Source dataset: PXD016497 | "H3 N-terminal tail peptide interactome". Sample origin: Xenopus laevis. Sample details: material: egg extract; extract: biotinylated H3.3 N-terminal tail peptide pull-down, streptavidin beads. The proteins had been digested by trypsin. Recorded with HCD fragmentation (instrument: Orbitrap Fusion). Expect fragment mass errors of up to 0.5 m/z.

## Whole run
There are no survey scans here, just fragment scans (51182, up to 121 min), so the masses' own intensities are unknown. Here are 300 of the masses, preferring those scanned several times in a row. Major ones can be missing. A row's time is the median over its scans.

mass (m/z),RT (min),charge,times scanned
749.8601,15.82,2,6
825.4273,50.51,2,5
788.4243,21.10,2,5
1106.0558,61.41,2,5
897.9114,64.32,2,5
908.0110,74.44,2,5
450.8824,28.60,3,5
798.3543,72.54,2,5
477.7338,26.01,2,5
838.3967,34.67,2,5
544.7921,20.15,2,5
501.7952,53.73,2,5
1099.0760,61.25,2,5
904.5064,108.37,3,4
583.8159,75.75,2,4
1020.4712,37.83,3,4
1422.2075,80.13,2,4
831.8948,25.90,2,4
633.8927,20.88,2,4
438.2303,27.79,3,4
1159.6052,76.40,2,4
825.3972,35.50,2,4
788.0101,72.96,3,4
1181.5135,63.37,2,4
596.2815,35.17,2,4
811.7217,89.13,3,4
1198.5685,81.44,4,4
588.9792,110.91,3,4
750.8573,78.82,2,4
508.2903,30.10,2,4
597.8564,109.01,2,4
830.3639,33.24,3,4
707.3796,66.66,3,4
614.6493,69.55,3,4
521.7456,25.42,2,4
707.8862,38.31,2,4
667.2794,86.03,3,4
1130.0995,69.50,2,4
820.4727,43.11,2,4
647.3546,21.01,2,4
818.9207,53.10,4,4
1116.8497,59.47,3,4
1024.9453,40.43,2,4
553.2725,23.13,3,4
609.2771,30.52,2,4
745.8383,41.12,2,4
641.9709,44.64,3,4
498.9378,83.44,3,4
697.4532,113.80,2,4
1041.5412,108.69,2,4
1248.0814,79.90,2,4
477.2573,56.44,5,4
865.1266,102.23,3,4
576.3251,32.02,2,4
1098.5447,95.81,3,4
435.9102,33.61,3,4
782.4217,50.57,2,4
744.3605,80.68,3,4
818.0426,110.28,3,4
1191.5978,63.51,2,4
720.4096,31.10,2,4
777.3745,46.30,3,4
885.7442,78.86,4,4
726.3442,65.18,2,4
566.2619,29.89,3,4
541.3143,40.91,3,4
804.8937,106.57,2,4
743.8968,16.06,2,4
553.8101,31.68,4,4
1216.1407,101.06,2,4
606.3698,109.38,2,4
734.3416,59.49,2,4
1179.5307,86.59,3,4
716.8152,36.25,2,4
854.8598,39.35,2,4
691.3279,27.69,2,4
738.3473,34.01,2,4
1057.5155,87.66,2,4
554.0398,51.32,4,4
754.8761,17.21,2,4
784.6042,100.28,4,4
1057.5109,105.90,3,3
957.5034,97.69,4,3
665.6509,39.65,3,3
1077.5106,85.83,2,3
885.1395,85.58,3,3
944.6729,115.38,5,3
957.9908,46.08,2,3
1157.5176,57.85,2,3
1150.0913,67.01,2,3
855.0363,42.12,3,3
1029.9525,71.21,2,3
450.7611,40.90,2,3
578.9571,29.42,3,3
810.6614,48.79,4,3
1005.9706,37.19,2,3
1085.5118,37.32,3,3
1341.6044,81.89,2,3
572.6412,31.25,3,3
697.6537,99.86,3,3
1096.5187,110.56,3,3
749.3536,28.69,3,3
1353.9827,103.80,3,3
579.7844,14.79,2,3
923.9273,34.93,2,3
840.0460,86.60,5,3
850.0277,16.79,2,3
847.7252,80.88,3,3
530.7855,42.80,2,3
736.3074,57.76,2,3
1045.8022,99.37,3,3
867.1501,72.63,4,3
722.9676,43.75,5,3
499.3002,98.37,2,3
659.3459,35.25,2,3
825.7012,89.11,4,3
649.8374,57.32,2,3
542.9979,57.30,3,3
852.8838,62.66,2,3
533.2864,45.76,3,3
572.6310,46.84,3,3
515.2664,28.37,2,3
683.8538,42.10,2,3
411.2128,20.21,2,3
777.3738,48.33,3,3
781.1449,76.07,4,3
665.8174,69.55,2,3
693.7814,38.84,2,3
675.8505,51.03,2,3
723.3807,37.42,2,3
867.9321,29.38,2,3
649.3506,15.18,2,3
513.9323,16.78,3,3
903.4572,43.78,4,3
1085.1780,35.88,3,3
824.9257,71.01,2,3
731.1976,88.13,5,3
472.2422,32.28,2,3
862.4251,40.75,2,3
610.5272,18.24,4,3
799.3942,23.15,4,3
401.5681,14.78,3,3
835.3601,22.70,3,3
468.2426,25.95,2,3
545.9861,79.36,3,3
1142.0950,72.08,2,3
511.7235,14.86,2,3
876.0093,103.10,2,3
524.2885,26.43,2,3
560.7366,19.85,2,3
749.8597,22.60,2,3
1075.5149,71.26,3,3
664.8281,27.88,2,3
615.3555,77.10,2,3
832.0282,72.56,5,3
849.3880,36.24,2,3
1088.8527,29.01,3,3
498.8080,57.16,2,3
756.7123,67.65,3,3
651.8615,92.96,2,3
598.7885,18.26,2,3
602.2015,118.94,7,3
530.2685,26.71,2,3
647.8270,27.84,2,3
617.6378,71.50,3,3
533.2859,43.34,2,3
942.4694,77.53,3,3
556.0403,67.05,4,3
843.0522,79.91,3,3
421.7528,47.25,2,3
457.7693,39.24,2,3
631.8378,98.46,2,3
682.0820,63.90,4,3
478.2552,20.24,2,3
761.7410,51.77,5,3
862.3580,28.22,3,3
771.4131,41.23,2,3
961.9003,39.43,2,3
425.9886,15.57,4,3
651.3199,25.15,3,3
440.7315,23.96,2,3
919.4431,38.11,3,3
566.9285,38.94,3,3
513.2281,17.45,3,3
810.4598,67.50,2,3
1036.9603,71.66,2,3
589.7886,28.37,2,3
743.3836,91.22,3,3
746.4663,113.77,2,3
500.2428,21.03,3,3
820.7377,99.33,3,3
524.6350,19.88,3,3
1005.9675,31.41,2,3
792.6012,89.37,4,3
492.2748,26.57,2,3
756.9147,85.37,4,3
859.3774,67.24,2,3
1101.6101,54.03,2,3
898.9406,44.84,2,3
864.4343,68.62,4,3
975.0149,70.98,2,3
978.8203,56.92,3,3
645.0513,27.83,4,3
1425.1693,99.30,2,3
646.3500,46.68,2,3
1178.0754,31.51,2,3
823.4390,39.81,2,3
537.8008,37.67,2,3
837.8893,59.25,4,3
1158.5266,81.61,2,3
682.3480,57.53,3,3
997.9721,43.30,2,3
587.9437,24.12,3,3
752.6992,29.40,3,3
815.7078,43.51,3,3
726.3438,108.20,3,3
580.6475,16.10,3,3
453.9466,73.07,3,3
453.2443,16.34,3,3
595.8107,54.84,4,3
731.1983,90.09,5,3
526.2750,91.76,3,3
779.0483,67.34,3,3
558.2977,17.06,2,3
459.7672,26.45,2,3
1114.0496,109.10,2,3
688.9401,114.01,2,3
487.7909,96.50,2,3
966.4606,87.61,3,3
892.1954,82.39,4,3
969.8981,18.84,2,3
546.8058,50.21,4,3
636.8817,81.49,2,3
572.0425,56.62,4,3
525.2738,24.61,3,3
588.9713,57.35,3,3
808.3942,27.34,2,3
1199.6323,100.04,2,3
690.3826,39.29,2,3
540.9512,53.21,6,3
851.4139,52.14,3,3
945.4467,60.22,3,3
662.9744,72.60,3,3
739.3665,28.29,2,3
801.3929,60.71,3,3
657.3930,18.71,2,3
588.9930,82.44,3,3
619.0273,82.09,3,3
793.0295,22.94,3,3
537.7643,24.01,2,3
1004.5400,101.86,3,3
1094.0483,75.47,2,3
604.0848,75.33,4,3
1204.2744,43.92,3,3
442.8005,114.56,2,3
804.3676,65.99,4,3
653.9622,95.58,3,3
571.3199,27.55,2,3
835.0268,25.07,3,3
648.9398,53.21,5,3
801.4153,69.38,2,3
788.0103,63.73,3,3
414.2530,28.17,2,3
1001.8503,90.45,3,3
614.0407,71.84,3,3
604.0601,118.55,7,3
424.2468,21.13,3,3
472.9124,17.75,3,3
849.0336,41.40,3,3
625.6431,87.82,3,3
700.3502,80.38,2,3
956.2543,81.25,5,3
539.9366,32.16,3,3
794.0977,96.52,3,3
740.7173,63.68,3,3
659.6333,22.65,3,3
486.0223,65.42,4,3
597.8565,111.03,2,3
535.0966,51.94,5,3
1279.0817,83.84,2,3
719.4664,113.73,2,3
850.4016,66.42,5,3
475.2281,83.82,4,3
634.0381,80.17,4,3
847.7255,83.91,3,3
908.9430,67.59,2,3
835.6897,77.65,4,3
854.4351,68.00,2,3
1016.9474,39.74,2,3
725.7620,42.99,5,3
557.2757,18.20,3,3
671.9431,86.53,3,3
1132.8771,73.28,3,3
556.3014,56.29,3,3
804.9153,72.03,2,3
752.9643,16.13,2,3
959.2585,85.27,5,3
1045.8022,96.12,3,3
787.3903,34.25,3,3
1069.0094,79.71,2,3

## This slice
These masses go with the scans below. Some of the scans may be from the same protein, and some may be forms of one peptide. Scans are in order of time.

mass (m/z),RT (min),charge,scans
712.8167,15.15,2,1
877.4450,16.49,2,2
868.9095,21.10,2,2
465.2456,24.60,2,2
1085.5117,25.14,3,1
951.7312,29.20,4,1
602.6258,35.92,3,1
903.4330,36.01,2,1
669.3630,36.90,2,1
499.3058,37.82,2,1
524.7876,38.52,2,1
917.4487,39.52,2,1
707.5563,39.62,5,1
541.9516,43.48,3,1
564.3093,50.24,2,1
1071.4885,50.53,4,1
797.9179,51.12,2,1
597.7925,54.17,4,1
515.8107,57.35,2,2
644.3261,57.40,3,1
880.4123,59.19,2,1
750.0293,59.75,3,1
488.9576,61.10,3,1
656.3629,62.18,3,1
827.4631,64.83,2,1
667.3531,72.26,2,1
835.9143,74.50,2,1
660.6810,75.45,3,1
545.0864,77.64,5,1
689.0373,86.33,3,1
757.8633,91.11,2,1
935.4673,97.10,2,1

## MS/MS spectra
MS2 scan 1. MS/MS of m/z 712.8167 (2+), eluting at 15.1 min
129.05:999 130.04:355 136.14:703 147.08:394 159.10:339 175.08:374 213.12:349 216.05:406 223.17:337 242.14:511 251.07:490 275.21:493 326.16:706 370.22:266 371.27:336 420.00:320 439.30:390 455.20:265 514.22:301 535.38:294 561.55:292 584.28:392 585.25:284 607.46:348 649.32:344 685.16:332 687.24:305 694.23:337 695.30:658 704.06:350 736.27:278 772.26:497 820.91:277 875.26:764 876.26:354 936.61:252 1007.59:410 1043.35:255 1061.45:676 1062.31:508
Proposed peptide: YSIWCSTEHGNK
Confidence: 99%
Next best: nothing close
Source protein: YTH domain-containing family protein (ythdf1.S, A0A974BTF5)
Peak annotations: 129.05 y_1-H2O | 147.08 y_1 | 159.10 W immonium | 223.17 a_2 | 251.07 b_2 | 455.20 y_4 | 584.28 y_5 | 685.16 y_6 | 704.06 parent-H2O++ | 772.26 y_7 | 875.26 y_8 | 876.26 y_8 M+1 | 1043.35 y_9-H2O | 1061.45 y_9 | 1062.31 y_9 M+1

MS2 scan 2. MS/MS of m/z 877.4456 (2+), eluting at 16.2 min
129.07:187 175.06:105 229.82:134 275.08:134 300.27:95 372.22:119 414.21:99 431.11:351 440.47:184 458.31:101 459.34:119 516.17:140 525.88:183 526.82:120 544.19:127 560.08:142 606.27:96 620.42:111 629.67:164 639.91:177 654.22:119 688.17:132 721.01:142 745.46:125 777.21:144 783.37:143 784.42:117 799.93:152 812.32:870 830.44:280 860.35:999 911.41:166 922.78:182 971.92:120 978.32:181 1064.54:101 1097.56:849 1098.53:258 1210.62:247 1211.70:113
Proposed peptide: SNNDLISVQNGSLHQK
Confidence: 90%
Next best: nothing close
Source protein: YTH domain-containing family protein (ythdf1.S, A0A974BTF5)
Peak annotations: 129.07 y_1-H2O | 275.08 y_2 | 414.21 b_4-NH3 | 431.11 b_4 | 516.17 a_5 | 544.19 b_5 | 606.27 y_11++ | 783.37 y_7 | 911.41 y_8 | 1097.56 y_10 | 1098.53 y_10 M+1 | 1210.62 y_11 | 1211.70 y_11 M+1

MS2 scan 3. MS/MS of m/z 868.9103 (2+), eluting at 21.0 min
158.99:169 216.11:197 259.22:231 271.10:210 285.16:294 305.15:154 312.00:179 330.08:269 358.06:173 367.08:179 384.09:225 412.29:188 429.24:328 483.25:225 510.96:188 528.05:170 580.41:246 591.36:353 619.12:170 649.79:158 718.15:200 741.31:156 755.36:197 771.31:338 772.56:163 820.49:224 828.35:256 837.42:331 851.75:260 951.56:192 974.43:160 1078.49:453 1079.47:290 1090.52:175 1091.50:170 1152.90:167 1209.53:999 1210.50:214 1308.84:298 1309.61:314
Proposed peptide: ASGNVVMEEASASQAASK
Confidence: 99%
Next best: nothing close
Source protein: a variant or close relative of ATP-binding cassette sub-family F member 3 (LOC398565, Q7ZX02)
Peak annotations: 158.99 b_2 | 216.11 b_3 | 305.15 y_3 | 312.00 b_4-H2O | 330.08 b_4 | 412.29 b_5-NH3 | 429.24 b_5 | 591.36 y_6 | 771.31 b_8-NH3 | 820.49 y_9 | 1078.49 y_11 | 1079.47 y_11 M+1 | 1209.53 y_12 | 1210.50 y_12 M+1

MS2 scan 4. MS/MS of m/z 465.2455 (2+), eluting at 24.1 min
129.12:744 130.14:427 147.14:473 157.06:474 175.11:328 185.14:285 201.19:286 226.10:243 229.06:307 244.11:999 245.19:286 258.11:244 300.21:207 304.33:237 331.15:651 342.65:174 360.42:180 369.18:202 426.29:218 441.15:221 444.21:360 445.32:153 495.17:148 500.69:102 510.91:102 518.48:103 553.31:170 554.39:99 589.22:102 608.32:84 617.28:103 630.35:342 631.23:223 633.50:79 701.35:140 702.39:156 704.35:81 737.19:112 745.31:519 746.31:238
Proposed peptide: GGNAWLSPK
Confidence: 99%
Next best: nothing close
Source protein: Biotin--protein ligase (hlcs.L, A0A1L8HCG6)
Peak annotations: 129.12 y_1-H2O | 147.14 y_1 | 201.19 a_3 | 226.10 y_2-H2O | 229.06 b_3 | 244.11 y_2 | 300.21 b_4 | 331.15 y_3 | 444.21 y_4 | 630.35 y_5 | 701.35 y_6

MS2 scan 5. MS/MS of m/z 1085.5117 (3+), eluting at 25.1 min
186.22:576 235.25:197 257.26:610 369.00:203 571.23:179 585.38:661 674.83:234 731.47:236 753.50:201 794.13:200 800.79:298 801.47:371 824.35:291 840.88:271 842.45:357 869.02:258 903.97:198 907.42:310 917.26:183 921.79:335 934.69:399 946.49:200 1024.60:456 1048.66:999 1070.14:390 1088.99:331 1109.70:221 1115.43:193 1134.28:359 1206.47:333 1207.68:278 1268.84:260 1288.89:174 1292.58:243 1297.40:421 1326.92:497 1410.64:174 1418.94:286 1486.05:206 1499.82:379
Proposed peptide: NAAYGQGGGPDGNPLGGAQSHAAPGNESHPVLEK
Confidence: 90%
Next best: nothing close
Source protein: a variant or close relative of YTH domain-containing family protein (ythdf1.S, A0A974BTF5)
Peak annotations: 186.22 b_2 | 257.26 b_3 | 585.38 y_5 | 674.83 y_13++ | 934.69 y_19-H2O++ | 1048.66 y_21++ | 1109.70 y_10 | 1134.28 y_23++ | 1206.47 y_11 | 1268.84 y_26++ | 1297.40 y_27++ | 1326.92 b_29-H2O++ | 1486.05 y_14 | 1499.82 y_31++

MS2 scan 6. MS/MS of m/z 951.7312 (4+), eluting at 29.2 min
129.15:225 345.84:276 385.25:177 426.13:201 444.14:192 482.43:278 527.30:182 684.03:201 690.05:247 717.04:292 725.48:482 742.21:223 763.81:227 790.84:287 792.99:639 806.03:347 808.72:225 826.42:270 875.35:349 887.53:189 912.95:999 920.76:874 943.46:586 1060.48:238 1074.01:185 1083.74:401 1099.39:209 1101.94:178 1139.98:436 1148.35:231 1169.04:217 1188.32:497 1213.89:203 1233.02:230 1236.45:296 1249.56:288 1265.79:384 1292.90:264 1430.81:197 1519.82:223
Proposed peptide: NRNAAYGQGGGPDGNPLGGVQPHAAPGNESHPVLEKLK
Confidence: 90%
Next best: nothing close
Source protein: YTH domain-containing family protein (ythdf1.S, A0A974BTF5)
Peak annotations: 129.15 y_1-H2O | 345.84 b_6++ | 385.25 b_3 | 482.43 y_8++ | 527.30 b_5 | 690.05 b_6 | 763.81 b_16++ | 826.42 y_7 | 875.35 b_8 | 912.95 y_17++ or b_29-H2O+++ | 1074.01 y_21-H2O++ | 1099.39 b_23-NH3++ or b_23-H2O++ | 1139.98 y_22++ | 1188.32 y_23++ | 1430.81 y_13-NH3

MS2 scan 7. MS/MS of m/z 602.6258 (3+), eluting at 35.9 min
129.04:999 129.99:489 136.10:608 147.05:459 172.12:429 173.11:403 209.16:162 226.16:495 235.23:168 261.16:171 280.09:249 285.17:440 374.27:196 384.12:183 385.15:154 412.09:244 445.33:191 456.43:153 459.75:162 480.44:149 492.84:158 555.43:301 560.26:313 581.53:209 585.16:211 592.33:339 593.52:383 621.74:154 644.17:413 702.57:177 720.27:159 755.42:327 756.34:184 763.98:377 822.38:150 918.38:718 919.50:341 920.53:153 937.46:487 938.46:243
Proposed peptide: AAHSYNPKDFDWNLK
Confidence: 99%
Next best: nothing close
Source protein: a variant or close relative of YTH domain-containing family protein (ythdf1.S, A0A974BTF5)
Peak annotations: 129.04 y_1-H2O | 136.10 Y immonium | 147.05 y_1 | 280.09 b_3 | 374.27 y_3 | 492.84 b_9++ | 555.43 y_13+++ | 560.26 y_4 | 644.17 b_6 | 720.27 y_11++ | 763.98 y_12++ | 822.38 y_6 | 937.46 y_7 | 938.46 y_7 M+1

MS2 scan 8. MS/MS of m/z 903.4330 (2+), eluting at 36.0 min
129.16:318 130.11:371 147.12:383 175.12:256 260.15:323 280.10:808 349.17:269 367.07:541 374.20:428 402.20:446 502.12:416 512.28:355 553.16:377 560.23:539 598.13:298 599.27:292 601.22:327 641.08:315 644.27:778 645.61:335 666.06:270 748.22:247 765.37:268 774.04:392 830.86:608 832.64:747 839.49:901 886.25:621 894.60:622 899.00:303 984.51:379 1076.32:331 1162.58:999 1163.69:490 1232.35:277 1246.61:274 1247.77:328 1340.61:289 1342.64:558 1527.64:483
The same neutral mass as scan 7, in a different charge state and at about the same time. Recurring here: scan 7's b_3, b_6, y_1, y_3 and y_4.
Proposed peptide: AAHSYNPKDFDWNLK
Confidence: 99%
Next best: nothing close
Source protein: a variant or close relative of YTH domain-containing family protein (ythdf1.S, A0A974BTF5)
Peak annotations: 129.16 y_1-H2O | 130.11 y_1-NH3 | 147.12 y_1 | 260.15 y_2 | 280.10 b_3 | 349.17 b_4-H2O | 367.07 b_4 | 374.20 y_3 | 512.28 b_5-H2O | 560.23 y_4 | 644.27 b_6 | 774.04 b_13++ | 832.64 y_13++ | 894.60 parent-H2O++ | 984.51 b_9 | 1162.58 y_9 | 1163.69 y_9 M+1 | 1246.61 b_11

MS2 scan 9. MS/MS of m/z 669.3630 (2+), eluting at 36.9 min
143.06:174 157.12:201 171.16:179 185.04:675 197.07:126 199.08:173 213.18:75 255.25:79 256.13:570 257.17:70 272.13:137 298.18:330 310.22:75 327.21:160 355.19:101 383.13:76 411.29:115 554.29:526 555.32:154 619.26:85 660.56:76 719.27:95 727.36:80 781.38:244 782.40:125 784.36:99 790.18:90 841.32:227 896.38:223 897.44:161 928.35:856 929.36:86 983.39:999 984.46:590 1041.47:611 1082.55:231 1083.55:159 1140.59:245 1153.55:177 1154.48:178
Proposed peptide: LAAVSDLNPNAPR
Confidence: 99%
Next best: nothing close
Source protein: Claspin (clspn, Q9DF50)
Peak annotations: 157.12 a_2 | 185.04 b_2 | 255.25 y_2-NH3 | 256.13 b_3 | 272.13 y_2 | 327.21 a_4 | 355.19 b_4 | 554.29 y_5 | 555.32 y_5 M+1 | 660.56 parent-H2O++ | 781.38 y_7 | 782.40 y_7 M+1 | 784.36 b_8 | 896.38 y_8 | 897.44 y_8 M+1 | 983.39 y_9 | 984.46 y_9 M+1 | 1082.55 y_10 | 1083.55 y_10 M+1 | 1153.55 y_11

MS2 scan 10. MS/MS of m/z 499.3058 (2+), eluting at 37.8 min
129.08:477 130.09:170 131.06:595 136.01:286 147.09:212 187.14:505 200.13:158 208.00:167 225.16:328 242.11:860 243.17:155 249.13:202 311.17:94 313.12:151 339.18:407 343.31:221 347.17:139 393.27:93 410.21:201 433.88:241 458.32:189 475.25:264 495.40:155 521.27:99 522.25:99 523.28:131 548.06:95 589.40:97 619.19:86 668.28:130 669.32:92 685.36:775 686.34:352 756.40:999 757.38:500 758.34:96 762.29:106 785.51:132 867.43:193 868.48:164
Proposed peptide: LQAPIQLSK
Confidence: 99%
Next best: nothing close
Source protein: ATP-binding cassette sub-family F member 3 (LOC398565, Q7ZX02)
Peak annotations: 129.08 y_1-H2O | 147.09 y_1 | 225.16 b_2-NH3 | 242.11 b_2 | 313.12 b_3 | 343.31 y_6++ | 347.17 y_3 | 393.27 b_4-NH3 | 410.21 b_4 | 475.25 y_4 | 523.28 b_5 | 685.36 y_6 | 686.34 y_6 M+1 | 756.40 y_7 | 757.38 y_7 M+1 | 867.43 y_8-NH3

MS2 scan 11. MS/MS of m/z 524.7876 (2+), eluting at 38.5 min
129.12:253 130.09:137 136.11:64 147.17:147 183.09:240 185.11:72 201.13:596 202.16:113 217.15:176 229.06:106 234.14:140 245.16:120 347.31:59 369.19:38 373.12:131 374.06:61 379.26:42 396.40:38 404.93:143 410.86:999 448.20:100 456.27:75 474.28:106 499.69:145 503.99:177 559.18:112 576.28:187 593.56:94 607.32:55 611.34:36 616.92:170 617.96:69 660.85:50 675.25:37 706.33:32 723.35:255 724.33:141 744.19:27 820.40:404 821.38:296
Proposed peptide: EVPFQTLSK
Confidence: 99%
Next best: nothing close
Source protein: Tuberin (tsc2.L, A0A8J1LV85)
Peak annotations: 129.12 y_1-H2O | 147.17 y_1 | 201.13 a_2 | 217.15 y_2-NH3 | 229.06 b_2 | 234.14 y_2 | 347.31 y_3 | 410.86 y_7++ | 448.20 y_4 | 559.18 y_5-NH3 | 576.28 y_5 | 706.33 y_6-NH3 | 723.35 y_6 | 724.33 y_6 M+1 | 820.40 y_7

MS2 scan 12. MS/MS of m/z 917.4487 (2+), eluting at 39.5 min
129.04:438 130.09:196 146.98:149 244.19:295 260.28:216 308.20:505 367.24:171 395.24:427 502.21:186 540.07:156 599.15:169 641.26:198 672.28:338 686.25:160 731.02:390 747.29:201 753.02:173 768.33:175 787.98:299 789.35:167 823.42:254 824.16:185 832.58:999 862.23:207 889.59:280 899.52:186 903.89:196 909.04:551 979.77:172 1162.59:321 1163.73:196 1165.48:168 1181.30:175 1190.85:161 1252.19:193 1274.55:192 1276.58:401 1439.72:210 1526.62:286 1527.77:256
Proposed peptide: AVHSYNPKDFDWNLK
Confidence: 99%
Next best: nothing close
Source protein: YTH domain-containing family protein (ythdf1.S, A0A974BTF5)
Peak annotations: 129.04 y_1-H2O | 146.98 y_1 | 260.28 y_2 | 308.20 b_3 | 367.24 a_4 | 395.24 b_4 | 672.28 b_6 | 731.02 b_12++ | 787.98 b_13++ | 823.42 y_13-H2O++ | 832.58 y_13++ | 1162.59 y_9 | 1163.73 y_9 M+1 | 1274.55 b_11 | 1276.58 y_10 | 1439.72 y_11 | 1526.62 y_12 | 1527.77 y_12 M+1

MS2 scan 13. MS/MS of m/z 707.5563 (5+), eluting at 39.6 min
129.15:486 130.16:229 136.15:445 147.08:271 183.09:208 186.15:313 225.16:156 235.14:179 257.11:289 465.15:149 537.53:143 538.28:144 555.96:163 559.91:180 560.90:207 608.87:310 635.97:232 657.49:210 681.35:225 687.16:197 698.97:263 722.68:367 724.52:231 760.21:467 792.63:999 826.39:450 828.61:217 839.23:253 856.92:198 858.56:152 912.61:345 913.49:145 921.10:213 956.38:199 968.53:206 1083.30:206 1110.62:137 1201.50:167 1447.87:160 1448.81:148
Proposed peptide: NAAYGQGGGPDGNPLGGVQPHAAPGNESHPVLEKLK
Confidence: 90%
Next best: nothing close
Source protein: YTH domain-containing family protein (ythdf1.S, A0A974BTF5)
Peak annotations: 129.15 y_1-H2O or b_3++ | 136.15 Y immonium | 147.08 y_1 | 186.15 b_2 | 257.11 b_3 | 722.68 y_21+++ | 724.52 y_13++ | 760.21 y_22+++ or y_14++ | 826.39 y_7 | 912.61 y_17++ | 1083.30 y_21++ | 1447.87 y_13 | 1448.81 y_13 M+1

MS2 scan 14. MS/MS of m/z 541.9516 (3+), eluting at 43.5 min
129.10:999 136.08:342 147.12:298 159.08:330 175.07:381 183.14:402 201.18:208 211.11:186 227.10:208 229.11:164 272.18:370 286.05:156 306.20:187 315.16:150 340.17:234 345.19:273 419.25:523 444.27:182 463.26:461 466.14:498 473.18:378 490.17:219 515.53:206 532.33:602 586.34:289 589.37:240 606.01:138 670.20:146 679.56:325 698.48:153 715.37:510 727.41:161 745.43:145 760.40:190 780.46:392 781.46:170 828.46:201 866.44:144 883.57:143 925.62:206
Proposed peptide: VSKEPSSETFLLMR
Confidence: 99%
Next best: nothing close
Source protein: Uncharacterized protein LOC100158394 isoform X1 (gatad2a.S, A0A8J0U284)
Peak annotations: 159.08 a_2 | 175.07 y_1 | 306.20 y_2 | 315.16 b_3 or b_6++ | 340.17 y_5++ | 419.25 y_3 | 444.27 b_4 | 473.18 b_9++ | 532.33 y_4 | 679.56 y_5 | 715.37 b_7 | 780.46 y_6 | 781.46 y_6 M+1

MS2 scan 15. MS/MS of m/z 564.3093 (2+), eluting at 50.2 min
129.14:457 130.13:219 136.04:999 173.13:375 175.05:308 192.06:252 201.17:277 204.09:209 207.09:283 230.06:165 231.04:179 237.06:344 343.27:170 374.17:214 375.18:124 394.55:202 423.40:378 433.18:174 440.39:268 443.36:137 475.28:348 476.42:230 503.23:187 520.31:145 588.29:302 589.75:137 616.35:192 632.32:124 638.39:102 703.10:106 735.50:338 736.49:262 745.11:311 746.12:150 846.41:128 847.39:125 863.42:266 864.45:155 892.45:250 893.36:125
Proposed peptide: YTQFLTGLGK
Confidence: 99%
Next best: nothing close
Source protein: Tuberin (tsc2.L, A0A8J1LV85)
Peak annotations: 129.14 y_1-H2O | 204.09 y_2 | 237.06 a_2 | 374.17 y_4 | 475.28 y_5 | 588.29 y_6 | 735.50 y_7 | 846.41 y_8-NH3 | 863.42 y_8 | 864.45 y_8 M+1

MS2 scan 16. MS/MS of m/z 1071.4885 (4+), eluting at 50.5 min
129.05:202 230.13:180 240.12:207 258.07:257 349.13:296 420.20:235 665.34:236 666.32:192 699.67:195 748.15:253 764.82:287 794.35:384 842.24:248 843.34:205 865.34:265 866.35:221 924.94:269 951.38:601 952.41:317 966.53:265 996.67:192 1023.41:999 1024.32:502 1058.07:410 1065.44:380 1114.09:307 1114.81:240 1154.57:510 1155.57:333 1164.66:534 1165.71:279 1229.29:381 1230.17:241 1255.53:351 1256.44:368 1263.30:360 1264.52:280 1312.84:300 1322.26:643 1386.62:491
Proposed peptide: AQDTKETNLNTPESRTDPDLTQSVEQETMGTAESSAASDK
Confidence: 90%
Next best: nothing close
Source protein: Biotin--protein ligase (hlcs.L, A0A1L8HCG6)
Peak annotations: 129.05 y_1-H2O | 349.13 y_3 | 420.20 y_4 | 665.34 y_7 | 794.35 y_8 | 865.34 y_9 | 951.38 b_17++ | 966.53 y_10 | 1023.41 y_11 | 1024.32 y_11 M+1 | 1114.09 b_20++ | 1154.57 y_12 | 1155.57 y_12 M+1 | 1164.66 b_21++ | 1255.53 y_13 | 1263.30 b_23-H2O++ | 1312.84 b_24-H2O++ | 1386.62 b_25++

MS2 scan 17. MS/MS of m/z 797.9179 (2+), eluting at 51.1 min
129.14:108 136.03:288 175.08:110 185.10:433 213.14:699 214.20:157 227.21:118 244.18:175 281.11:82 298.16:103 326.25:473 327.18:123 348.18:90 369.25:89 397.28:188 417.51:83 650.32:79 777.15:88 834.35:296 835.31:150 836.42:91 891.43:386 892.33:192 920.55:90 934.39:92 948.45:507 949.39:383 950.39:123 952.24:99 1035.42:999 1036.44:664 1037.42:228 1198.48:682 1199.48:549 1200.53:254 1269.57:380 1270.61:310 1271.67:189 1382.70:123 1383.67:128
Proposed peptide: VLLAYSGGPSSSAMVR
Confidence: 99%
Next best: nothing close
Source protein: Cytoplasmic tRNA 2-thiolation protein 2-A (ctu2-a, Q08B12) (or a close relative)
Peak annotations: 136.03 Y immonium | 175.08 y_1 | 185.10 a_2 | 213.14 b_2 | 298.16 a_3 | 326.25 b_3 | 369.25 a_4 | 397.28 b_4 | 650.32 y_6 | 834.35 y_8 | 835.31 y_8 M+1 | 891.43 y_9 | 892.33 y_9 M+1 | 948.45 y_10 | 949.39 y_10 M+1 | 1035.42 y_11 | 1036.44 y_11 M+1 | 1198.48 y_12 | 1199.48 y_12 M+1 | 1269.57 y_13 | 1270.61 y_13 M+1 | 1382.70 y_14 | 1383.67 y_14 M+1

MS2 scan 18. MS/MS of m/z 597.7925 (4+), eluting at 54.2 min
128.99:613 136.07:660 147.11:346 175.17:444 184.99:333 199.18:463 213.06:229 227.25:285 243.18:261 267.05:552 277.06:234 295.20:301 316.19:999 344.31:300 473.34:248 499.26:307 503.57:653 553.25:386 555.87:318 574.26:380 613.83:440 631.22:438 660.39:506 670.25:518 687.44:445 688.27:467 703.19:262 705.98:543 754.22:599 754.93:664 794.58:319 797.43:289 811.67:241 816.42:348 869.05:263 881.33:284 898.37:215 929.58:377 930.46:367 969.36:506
Proposed peptide: FFEEVNDPALNDSLHRVEEK
Confidence: 99%
Next best: nothing close
Source protein: Very long-chain specific acyl-CoA dehydrogenase, mitochondrial (acadvl.L, A0A1L8H4A9)
Peak annotations: 147.11 y_1 | 267.05 a_2 | 277.06 b_2-H2O or b_4++ | 295.20 b_2 | 503.57 y_13+++ | 553.25 b_4 | 613.83 y_10++ | 660.39 y_5 | 670.25 y_11++ | 687.44 b_12-H2O++ | 705.98 y_12++ | 754.22 y_13++ | 797.43 y_6 | 811.67 y_14++ | 869.05 y_15++ | 881.33 b_7

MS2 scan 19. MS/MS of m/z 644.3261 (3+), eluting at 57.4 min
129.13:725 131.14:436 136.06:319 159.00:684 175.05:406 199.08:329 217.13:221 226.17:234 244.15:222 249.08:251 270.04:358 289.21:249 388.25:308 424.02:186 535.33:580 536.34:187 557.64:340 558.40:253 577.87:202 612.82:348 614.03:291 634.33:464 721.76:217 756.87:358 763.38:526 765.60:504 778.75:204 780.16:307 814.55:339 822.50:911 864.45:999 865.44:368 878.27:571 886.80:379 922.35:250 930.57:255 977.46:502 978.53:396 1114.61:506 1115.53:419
Proposed peptide: ASENSSIQHLTEVFVNR
Confidence: 99%
Next best: nothing close
Source protein: Cytoplasmic tRNA 2-thiolation protein 2-A (ctu2-a, Q08B12) (or a close relative)
Peak annotations: 131.14 a_2 | 159.00 b_2 | 175.05 y_1 | 270.04 b_3-H2O | 289.21 y_2 | 388.25 y_3 | 535.33 y_4 | 536.34 y_4 M+1 | 557.64 y_9++ | 634.33 y_5 | 721.76 y_12++ | 763.38 y_6 | 765.60 y_13++ | 822.50 y_14++ | 864.45 y_7 | 865.44 y_7 M+1 | 886.80 y_15++ | 930.57 y_16++ | 977.46 y_8 | 978.53 y_8 M+1 | 1114.61 y_9 | 1115.53 y_9 M+1

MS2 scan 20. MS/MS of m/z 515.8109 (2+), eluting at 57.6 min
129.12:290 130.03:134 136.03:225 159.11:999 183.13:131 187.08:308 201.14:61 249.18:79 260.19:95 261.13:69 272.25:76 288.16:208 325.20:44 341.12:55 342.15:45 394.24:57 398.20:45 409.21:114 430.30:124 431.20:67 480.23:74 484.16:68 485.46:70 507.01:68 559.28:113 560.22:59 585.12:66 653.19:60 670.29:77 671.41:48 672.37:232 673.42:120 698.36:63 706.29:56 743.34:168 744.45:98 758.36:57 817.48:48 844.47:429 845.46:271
Proposed peptide: SVTALEGLIK
Confidence: 99%
Next best: nothing close
Source protein: Biotin--protein ligase (hlcs.L, A0A1L8HCG6)
Peak annotations: 129.12 y_1-H2O | 159.11 a_2 | 187.08 b_2 | 260.19 y_2 | 288.16 b_3 | 341.12 b_4-H2O | 430.30 y_4 | 559.28 y_5 | 672.37 y_6 | 673.42 y_6 M+1 | 743.34 y_7 | 744.45 y_7 M+1 | 844.47 y_8 | 845.46 y_8 M+1

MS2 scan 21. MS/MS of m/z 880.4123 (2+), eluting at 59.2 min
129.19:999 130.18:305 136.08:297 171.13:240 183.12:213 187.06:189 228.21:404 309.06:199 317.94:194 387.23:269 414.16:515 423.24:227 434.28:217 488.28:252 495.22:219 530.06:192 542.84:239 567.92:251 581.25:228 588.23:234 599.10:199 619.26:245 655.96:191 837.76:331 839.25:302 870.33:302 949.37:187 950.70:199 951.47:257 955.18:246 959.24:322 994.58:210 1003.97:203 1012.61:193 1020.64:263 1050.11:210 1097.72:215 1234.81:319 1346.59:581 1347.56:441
Proposed peptide: VKWPNDIYYGDMMK
Confidence: 90%
Next best: nothing close
Source protein: Biotin--protein ligase (hlcs.L, A0A1L8HCG6)
Peak annotations: 129.19 y_1-H2O | 136.08 Y immonium | 228.21 b_2 | 414.16 b_3 | 581.25 y_5 | 1020.64 y_8 | 1346.59 y_11 | 1347.56 y_11 M+1

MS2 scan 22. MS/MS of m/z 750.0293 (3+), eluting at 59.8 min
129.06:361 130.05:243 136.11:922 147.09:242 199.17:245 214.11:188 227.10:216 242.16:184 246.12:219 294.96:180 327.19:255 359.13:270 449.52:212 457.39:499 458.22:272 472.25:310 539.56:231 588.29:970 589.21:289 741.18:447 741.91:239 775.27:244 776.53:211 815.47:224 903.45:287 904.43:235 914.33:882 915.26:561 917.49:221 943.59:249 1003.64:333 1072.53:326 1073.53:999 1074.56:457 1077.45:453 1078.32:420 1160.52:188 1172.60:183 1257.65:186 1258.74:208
Proposed peptide: SRDNDPNDYVEQDDILIVK
Confidence: 99%
Next best: nothing close
Source protein: DNA-directed RNA polymerase II subunit RPB3 (polr2c.S, Q6IRR3)
Peak annotations: 129.06 y_1-H2O | 136.11 Y immonium | 147.09 y_1 | 227.10 b_2-NH3 | 246.12 y_2 | 294.96 b_5++ | 359.13 b_3 or y_3 | 472.25 y_4 | 539.56 b_9++ | 588.29 b_5 | 589.21 b_5 M+1 | 775.27 b_13++ | 815.47 y_7 | 914.33 b_8 | 915.26 b_8 M+1 | 943.59 y_8 | 1072.53 y_9 | 1077.45 b_9

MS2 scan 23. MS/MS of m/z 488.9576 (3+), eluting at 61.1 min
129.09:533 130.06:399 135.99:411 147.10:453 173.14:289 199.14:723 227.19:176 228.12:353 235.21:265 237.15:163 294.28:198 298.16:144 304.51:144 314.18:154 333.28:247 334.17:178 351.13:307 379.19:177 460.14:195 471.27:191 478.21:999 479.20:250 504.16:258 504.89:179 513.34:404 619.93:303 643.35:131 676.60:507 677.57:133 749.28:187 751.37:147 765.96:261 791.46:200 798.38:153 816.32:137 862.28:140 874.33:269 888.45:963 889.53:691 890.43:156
Proposed peptide: ILNVHPSLLPSFK
Confidence: 99%
Next best: nothing close
Source protein: Trifunctional purine biosynthetic protein adenosine-3 (gart.L, A0A1L8HCS3)
Peak annotations: 129.09 y_1-H2O | 147.10 y_1 | 199.14 a_2 | 227.19 b_2 | 294.28 y_2 | 460.14 y_4-H2O | 478.21 y_4 | 479.20 y_4 M+1 | 513.34 y_9++ | 619.93 y_11++ | 676.60 y_12++ | 791.46 y_7 | 888.45 y_8 | 889.53 y_8 M+1

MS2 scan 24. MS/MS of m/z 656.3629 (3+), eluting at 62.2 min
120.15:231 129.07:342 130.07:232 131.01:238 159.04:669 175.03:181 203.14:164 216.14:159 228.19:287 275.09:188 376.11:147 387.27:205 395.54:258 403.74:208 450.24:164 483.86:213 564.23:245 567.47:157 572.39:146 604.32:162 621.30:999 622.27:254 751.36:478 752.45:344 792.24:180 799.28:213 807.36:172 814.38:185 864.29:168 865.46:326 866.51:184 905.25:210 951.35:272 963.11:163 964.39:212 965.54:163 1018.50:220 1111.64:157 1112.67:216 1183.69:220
Proposed peptide: SAINAGGTLAFVNPGLTVHK
Confidence: 90%
Next best: nothing close
Source protein: Uncharacterized protein LOC100158394 isoform X1 (gatad2a.S, A0A8J0U284)
Peak annotations: 120.15 F immonium | 129.07 y_1-H2O | 131.01 a_2 | 159.04 b_2 | 376.11 y_7++ | 751.36 y_7 | 865.46 y_8 | 866.51 y_8 M+1 | 905.25 y_18++ | 964.39 y_9 | 965.54 y_9 M+1 | 1111.64 y_10

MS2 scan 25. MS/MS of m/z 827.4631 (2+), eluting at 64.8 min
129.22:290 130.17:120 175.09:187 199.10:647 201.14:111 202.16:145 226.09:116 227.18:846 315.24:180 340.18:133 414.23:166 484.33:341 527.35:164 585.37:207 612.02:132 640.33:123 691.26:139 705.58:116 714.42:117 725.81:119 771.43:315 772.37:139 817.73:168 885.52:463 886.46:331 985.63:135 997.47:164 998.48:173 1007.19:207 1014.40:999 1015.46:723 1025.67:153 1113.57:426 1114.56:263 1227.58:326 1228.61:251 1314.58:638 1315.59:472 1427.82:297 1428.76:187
Proposed peptide: LLLSNVENGETPVLR
Confidence: 99%
Next best: nothing close
Source protein: Long-chain-fatty-acid--CoA ligase (XELAEV_18009125mg, A0A974DRT2)
Peak annotations: 175.09 y_1 | 199.10 a_2 | 227.18 b_2 | 340.18 b_3 | 484.33 y_4 | 585.37 y_5 | 640.33 b_6 | 705.58 y_13-H2O++ | 714.42 y_6 | 771.43 y_7 | 772.37 y_7 M+1 | 885.52 y_8 | 886.46 y_8 M+1 | 997.47 y_9-NH3 | 1014.40 y_9 | 1015.46 y_9 M+1 | 1113.57 y_10 | 1114.56 y_10 M+1 | 1227.58 y_11 | 1228.61 y_11 M+1 | 1314.58 y_12 | 1315.59 y_12 M+1 | 1427.82 y_13 | 1428.76 y_13 M+1

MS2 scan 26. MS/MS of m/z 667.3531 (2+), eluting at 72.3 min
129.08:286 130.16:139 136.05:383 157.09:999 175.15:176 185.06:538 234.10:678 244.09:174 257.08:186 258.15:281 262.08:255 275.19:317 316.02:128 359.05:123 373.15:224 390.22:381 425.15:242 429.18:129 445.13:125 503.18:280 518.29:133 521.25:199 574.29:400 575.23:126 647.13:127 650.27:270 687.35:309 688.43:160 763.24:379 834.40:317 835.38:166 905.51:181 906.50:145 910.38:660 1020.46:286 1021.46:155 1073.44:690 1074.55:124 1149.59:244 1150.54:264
Proposed peptide: ALEDAFLAIDQK
Confidence: 99%
Next best: nothing close
Source protein: Protein phosphatase 1G (ppm1g.S, Q7ZYR7)
Peak annotations: 129.08 y_1-H2O | 157.09 a_2 | 185.06 b_2 | 257.08 y_2-H2O | 258.15 y_2-NH3 | 275.19 y_2 | 373.15 y_3-NH3 | 390.22 y_3 | 429.18 b_4 | 503.18 y_4 | 574.29 y_5 | 575.23 y_5 M+1 | 647.13 b_6 | 687.35 y_6 | 688.43 y_6 M+1 | 834.40 y_7 | 835.38 y_7 M+1 | 905.51 y_8 | 1020.46 y_9 | 1021.46 y_9 M+1 | 1149.59 y_10

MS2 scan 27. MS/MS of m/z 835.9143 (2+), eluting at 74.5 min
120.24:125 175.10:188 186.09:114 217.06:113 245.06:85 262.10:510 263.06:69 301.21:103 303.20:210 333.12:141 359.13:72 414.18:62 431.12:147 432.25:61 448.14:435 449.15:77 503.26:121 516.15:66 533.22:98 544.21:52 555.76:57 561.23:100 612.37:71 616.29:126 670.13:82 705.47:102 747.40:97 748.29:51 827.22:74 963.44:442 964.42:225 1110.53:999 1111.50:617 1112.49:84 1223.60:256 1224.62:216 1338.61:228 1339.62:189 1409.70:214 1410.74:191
Proposed peptide: FNADIFESMLAEKR
Confidence: 99%
Next best: nothing close
Source protein: a variant or close relative of Rpl10-prov protein (rpl10.S, Q7ZXK4)
Peak annotations: 175.10 y_1 | 245.06 b_2-NH3 | 262.10 b_2 | 303.20 y_2 | 333.12 b_3 | 414.18 y_3-H2O | 431.12 b_4-NH3 | 432.25 y_3 | 448.14 b_4 | 449.15 b_4 M+1 | 503.26 y_4 | 533.22 a_5 | 544.21 b_5-NH3 | 555.76 y_9++ | 561.23 b_5 | 612.37 y_10++ | 616.29 y_5 | 670.13 y_11++ | 705.47 y_12++ | 747.40 y_6 | 748.29 y_6 M+1 | 963.44 y_8 | 964.42 y_8 M+1 | 1110.53 y_9 | 1111.50 y_9 M+1 | 1223.60 y_10 | 1224.62 y_10 M+1 | 1338.61 y_11 | 1339.62 y_11 M+1 | 1409.70 y_12 | 1410.74 y_12 M+1

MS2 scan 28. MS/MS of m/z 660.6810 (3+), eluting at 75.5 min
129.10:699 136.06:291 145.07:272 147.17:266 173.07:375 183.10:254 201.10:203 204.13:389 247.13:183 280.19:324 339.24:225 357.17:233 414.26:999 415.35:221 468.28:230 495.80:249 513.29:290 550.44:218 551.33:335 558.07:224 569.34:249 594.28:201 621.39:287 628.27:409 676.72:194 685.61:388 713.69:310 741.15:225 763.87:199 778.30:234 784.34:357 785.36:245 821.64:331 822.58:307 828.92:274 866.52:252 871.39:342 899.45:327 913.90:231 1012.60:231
Proposed peptide: TAPDPSATVQLDGVDVPLGK
Confidence: 99%
Next best: nothing close
Source protein: Poly [ADP-ribose] polymerase 1 (parp1, P31669)
Peak annotations: 129.10 y_1-H2O | 145.07 a_2 | 147.17 y_1 | 173.07 b_2 | 204.13 y_2 | 357.17 a_4 | 414.26 y_4 | 415.35 y_4 M+1 | 513.29 y_5 | 569.34 b_6 | 628.27 y_6 | 676.72 b_14++ | 784.34 y_8 | 899.45 y_9 | 1012.60 y_10

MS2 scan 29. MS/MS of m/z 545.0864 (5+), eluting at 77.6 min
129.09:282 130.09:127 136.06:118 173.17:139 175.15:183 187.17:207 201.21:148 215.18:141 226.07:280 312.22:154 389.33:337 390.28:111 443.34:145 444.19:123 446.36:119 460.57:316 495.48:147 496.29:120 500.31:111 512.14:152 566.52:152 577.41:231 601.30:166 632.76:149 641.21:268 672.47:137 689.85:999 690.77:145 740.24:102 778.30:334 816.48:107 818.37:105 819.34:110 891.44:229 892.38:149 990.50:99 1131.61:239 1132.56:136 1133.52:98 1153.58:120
Proposed peptide: LTVKDMQSLDVLPQYVLHEAEHR
Confidence: 99%
Next best: nothing close
Source protein: Cytoplasmic tRNA 2-thiolation protein 2-A (ctu2-a, Q08B12)
Peak annotations: 136.06 Y immonium | 175.15 y_1 | 187.17 a_2 | 215.18 b_2 | 312.22 y_2 | 446.36 y_7++ | 460.57 y_11+++ | 512.14 y_4 | 566.52 b_10++ | 577.41 y_9++ | 641.21 y_5 or y_10++ | 672.47 b_12++ | 689.85 y_11++ | 778.30 y_6 | 816.48 b_7 | 891.44 y_7 | 892.38 y_7 M+1 | 990.50 y_8 | 1131.61 b_10 | 1132.56 b_10 M+1 | 1153.58 y_9

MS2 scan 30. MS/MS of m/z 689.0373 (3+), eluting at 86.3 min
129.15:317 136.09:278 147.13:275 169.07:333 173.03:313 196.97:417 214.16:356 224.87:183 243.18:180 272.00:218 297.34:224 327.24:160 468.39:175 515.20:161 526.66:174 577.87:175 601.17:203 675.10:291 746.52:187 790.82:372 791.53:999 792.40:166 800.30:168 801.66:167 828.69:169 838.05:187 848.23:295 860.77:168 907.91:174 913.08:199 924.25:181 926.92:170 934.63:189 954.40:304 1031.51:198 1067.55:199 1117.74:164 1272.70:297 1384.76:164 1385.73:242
Proposed peptide: GGVASLPVLGFLYEERETK
Confidence: 90%
Next best: nothing close
Source protein: Protein misato homolog 1 (msto1.L, A0A1L8FDK3)
Peak annotations: 129.15 y_1-H2O | 136.09 Y immonium | 147.13 y_1 | 214.16 b_3 | 243.18 b_6++ | 790.82 y_13++ | 926.92 y_16++ | 954.40 y_7 | 1067.55 y_8 | 1384.76 y_11 | 1385.73 b_14-H2O

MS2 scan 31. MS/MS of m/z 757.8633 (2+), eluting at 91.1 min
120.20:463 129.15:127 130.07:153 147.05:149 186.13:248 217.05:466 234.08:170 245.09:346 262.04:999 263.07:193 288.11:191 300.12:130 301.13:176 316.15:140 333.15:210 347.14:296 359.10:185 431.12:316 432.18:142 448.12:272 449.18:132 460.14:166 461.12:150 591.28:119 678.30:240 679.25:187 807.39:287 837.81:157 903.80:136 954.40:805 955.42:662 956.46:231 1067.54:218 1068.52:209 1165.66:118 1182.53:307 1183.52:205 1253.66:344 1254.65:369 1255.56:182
Compared with scan 27, the neutral mass is about 156.10 Da lighter. The peaks in common include that scan's b_2, b_3 and b_4. Moved by the same mass: that scan's y_2 to 147.05 (y_1 here), y_4 to 347.14 (y_3 here), y_5 to 460.14 (y_4 here), y_6 to 591.28 (y_5 here), y_8 to 807.39 (y_7 here).
Proposed peptide: FNADIFESMLAEK
Confidence: 99%
Next best: nothing close
Source protein: a variant or close relative of Rpl10-prov protein (rpl10.S, Q7ZXK4)
Peak annotations: 129.15 y_1-H2O | 130.07 y_1-NH3 | 147.05 y_1 | 234.08 a_2 | 245.09 b_2-NH3 | 262.04 b_2 | 316.15 b_3-NH3 | 333.15 b_3 | 347.14 y_3 | 431.12 b_4-NH3 | 448.12 b_4 | 460.14 y_4 | 591.28 y_5 | 678.30 y_6 | 807.39 y_7 | 954.40 y_8 | 1067.54 y_9 | 1182.53 y_10 | 1183.52 y_10 M+1 | 1253.66 y_11

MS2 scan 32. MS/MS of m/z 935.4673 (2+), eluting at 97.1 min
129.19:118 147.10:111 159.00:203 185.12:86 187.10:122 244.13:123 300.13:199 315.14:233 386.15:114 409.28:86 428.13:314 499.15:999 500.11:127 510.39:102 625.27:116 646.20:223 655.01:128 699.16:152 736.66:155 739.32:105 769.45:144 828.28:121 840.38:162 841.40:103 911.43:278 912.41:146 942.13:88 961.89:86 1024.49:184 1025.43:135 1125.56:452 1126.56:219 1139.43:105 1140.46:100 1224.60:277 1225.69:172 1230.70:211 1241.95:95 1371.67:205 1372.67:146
Proposed peptide: (ac)-AADQAFVTLATNDTYVK
Confidence: 99%
Next best: nothing close
Source protein: glycogenin glucosyltransferase (gyg1.S, A0A8J1KUQ3)
Peak annotations: 147.10 y_1 | 185.12 b_2 | 300.13 b_3 | 409.28 y_3 | 428.13 b_4 | 499.15 b_5 | 500.11 b_5 M+1 | 510.39 y_4 | 625.27 y_5 | 646.20 b_6 | 739.32 y_6 | 828.28 b_8-H2O | 840.38 y_7 | 841.40 y_7 M+1 | 911.43 y_8 | 912.41 y_8 M+1 | 1024.49 y_9 | 1025.43 y_9 M+1 | 1125.56 y_10 | 1126.56 y_10 M+1 | 1224.60 y_11 | 1225.69 y_11 M+1 | 1371.67 y_12 | 1372.67 y_12 M+1

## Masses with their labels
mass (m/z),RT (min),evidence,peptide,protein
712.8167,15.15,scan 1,YSIWCSTEHGNK,ythdf1.S
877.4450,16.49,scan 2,SNNDLISVQNGSLHQK,ythdf1.S
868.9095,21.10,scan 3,ASGNVVMEEASASQAASK,a variant or close relative of ATP-binding cassette sub-family F member 3 (Q7ZX02)
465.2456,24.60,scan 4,GGNAWLSPK,hlcs.L
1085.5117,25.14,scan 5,NAAYGQGGGPDGNPLGGAQSHAAPGNESHPVLEK,a variant or close relative of ythdf1.S
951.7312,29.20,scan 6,NRNAAYGQGGGPDGNPLGGVQPHAAPGNESHPVLEKLK,ythdf1.S
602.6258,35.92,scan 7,AAHSYNPKDFDWNLK,a variant or close relative of ythdf1.S
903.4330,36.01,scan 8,AAHSYNPKDFDWNLK,a variant or close relative of ythdf1.S
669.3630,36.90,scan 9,LAAVSDLNPNAPR,clspn
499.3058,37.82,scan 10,LQAPIQLSK,ATP-binding cassette sub-family F member 3 (Q7ZX02)
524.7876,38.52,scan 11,EVPFQTLSK,tsc2.L
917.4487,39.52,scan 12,AVHSYNPKDFDWNLK,ythdf1.S
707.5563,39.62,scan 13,NAAYGQGGGPDGNPLGGVQPHAAPGNESHPVLEKLK,ythdf1.S
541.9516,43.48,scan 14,VSKEPSSETFLLMR,gatad2a.S
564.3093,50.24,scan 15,YTQFLTGLGK,tsc2.L
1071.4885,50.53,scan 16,AQDTKETNLNTPESRTDPDLTQSVEQETMGTAESSAASDK,hlcs.L
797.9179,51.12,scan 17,VLLAYSGGPSSSAMVR,ctu2-a (or a close relative)
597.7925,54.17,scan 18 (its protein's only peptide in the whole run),FFEEVNDPALNDSLHRVEEK,acadvl.L (rests on one peptide)
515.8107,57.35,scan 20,SVTALEGLIK,hlcs.L
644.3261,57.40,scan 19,ASENSSIQHLTEVFVNR,ctu2-a (or a close relative)
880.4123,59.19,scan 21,VKWPNDIYYGDMMK,hlcs.L
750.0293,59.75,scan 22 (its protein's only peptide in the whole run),SRDNDPNDYVEQDDILIVK,polr2c.S (rests on one peptide)
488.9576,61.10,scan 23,ILNVHPSLLPSFK,gart.L
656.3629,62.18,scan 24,SAINAGGTLAFVNPGLTVHK,gatad2a.S
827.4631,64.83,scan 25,LLLSNVENGETPVLR,Long-chain-fatty-acid--CoA ligase (A0A974DRT2)
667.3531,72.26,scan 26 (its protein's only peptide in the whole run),ALEDAFLAIDQK,ppm1g.S (rests on one peptide)
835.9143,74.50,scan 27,FNADIFESMLAEKR,a variant or close relative of rpl10.S
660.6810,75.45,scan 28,TAPDPSATVQLDGVDVPLGK,parp1
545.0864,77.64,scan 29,LTVKDMQSLDVLPQYVLHEAEHR,ctu2-a
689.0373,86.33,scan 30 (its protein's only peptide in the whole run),GGVASLPVLGFLYEERETK,msto1.L (rests on one peptide)
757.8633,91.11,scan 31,FNADIFESMLAEK,a variant or close relative of rpl10.S
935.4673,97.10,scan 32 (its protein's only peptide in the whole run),(ac)-AADQAFVTLATNDTYVK,gyg1.S (rests on one peptide)

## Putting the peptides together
- Scans 1, 2, 5, 6, 7, 8, 12 and 13: 7 peptides of YTH domain-containing family protein (ythdf1.S, A0A974BTF5) or of its close relatives.
- Scans 3 and 10: 2 peptides of ATP-binding cassette sub-family F member 3 (LOC398565, Q7ZX02) or of its close relatives.
- Scans 4, 16, 20 and 21: 4 peptides of Biotin--protein ligase (hlcs.L, A0A1L8HCG6). These scans cover residues 184-223, 637-645, 694-707 and 768-777 of its 853 residues.
- Scans 11 and 15: 2 peptides of Tuberin (tsc2.L, A0A8J1LV85). These scans cover residues 1373-1381 and 1574-1583 of its 1810 residues.
- Scans 14 and 24: 2 peptides of Uncharacterized protein LOC100158394 isoform X1 (gatad2a.S, A0A8J0U284). These scans cover residues 161-174 and 571-590 of its 617 residues.
- Scans 17, 19 and 29: 3 peptides of Cytoplasmic tRNA 2-thiolation protein 2-A (ctu2-a, Q08B12). These scans cover residues 72-87, 335-351 and 468-490 of its 512 residues. 2 of the peptides could also come from a close relative.
- Scans 27 and 31: 2 peptides of Rpl10-prov protein (rpl10.S, Q7ZXK4) or of its close relatives.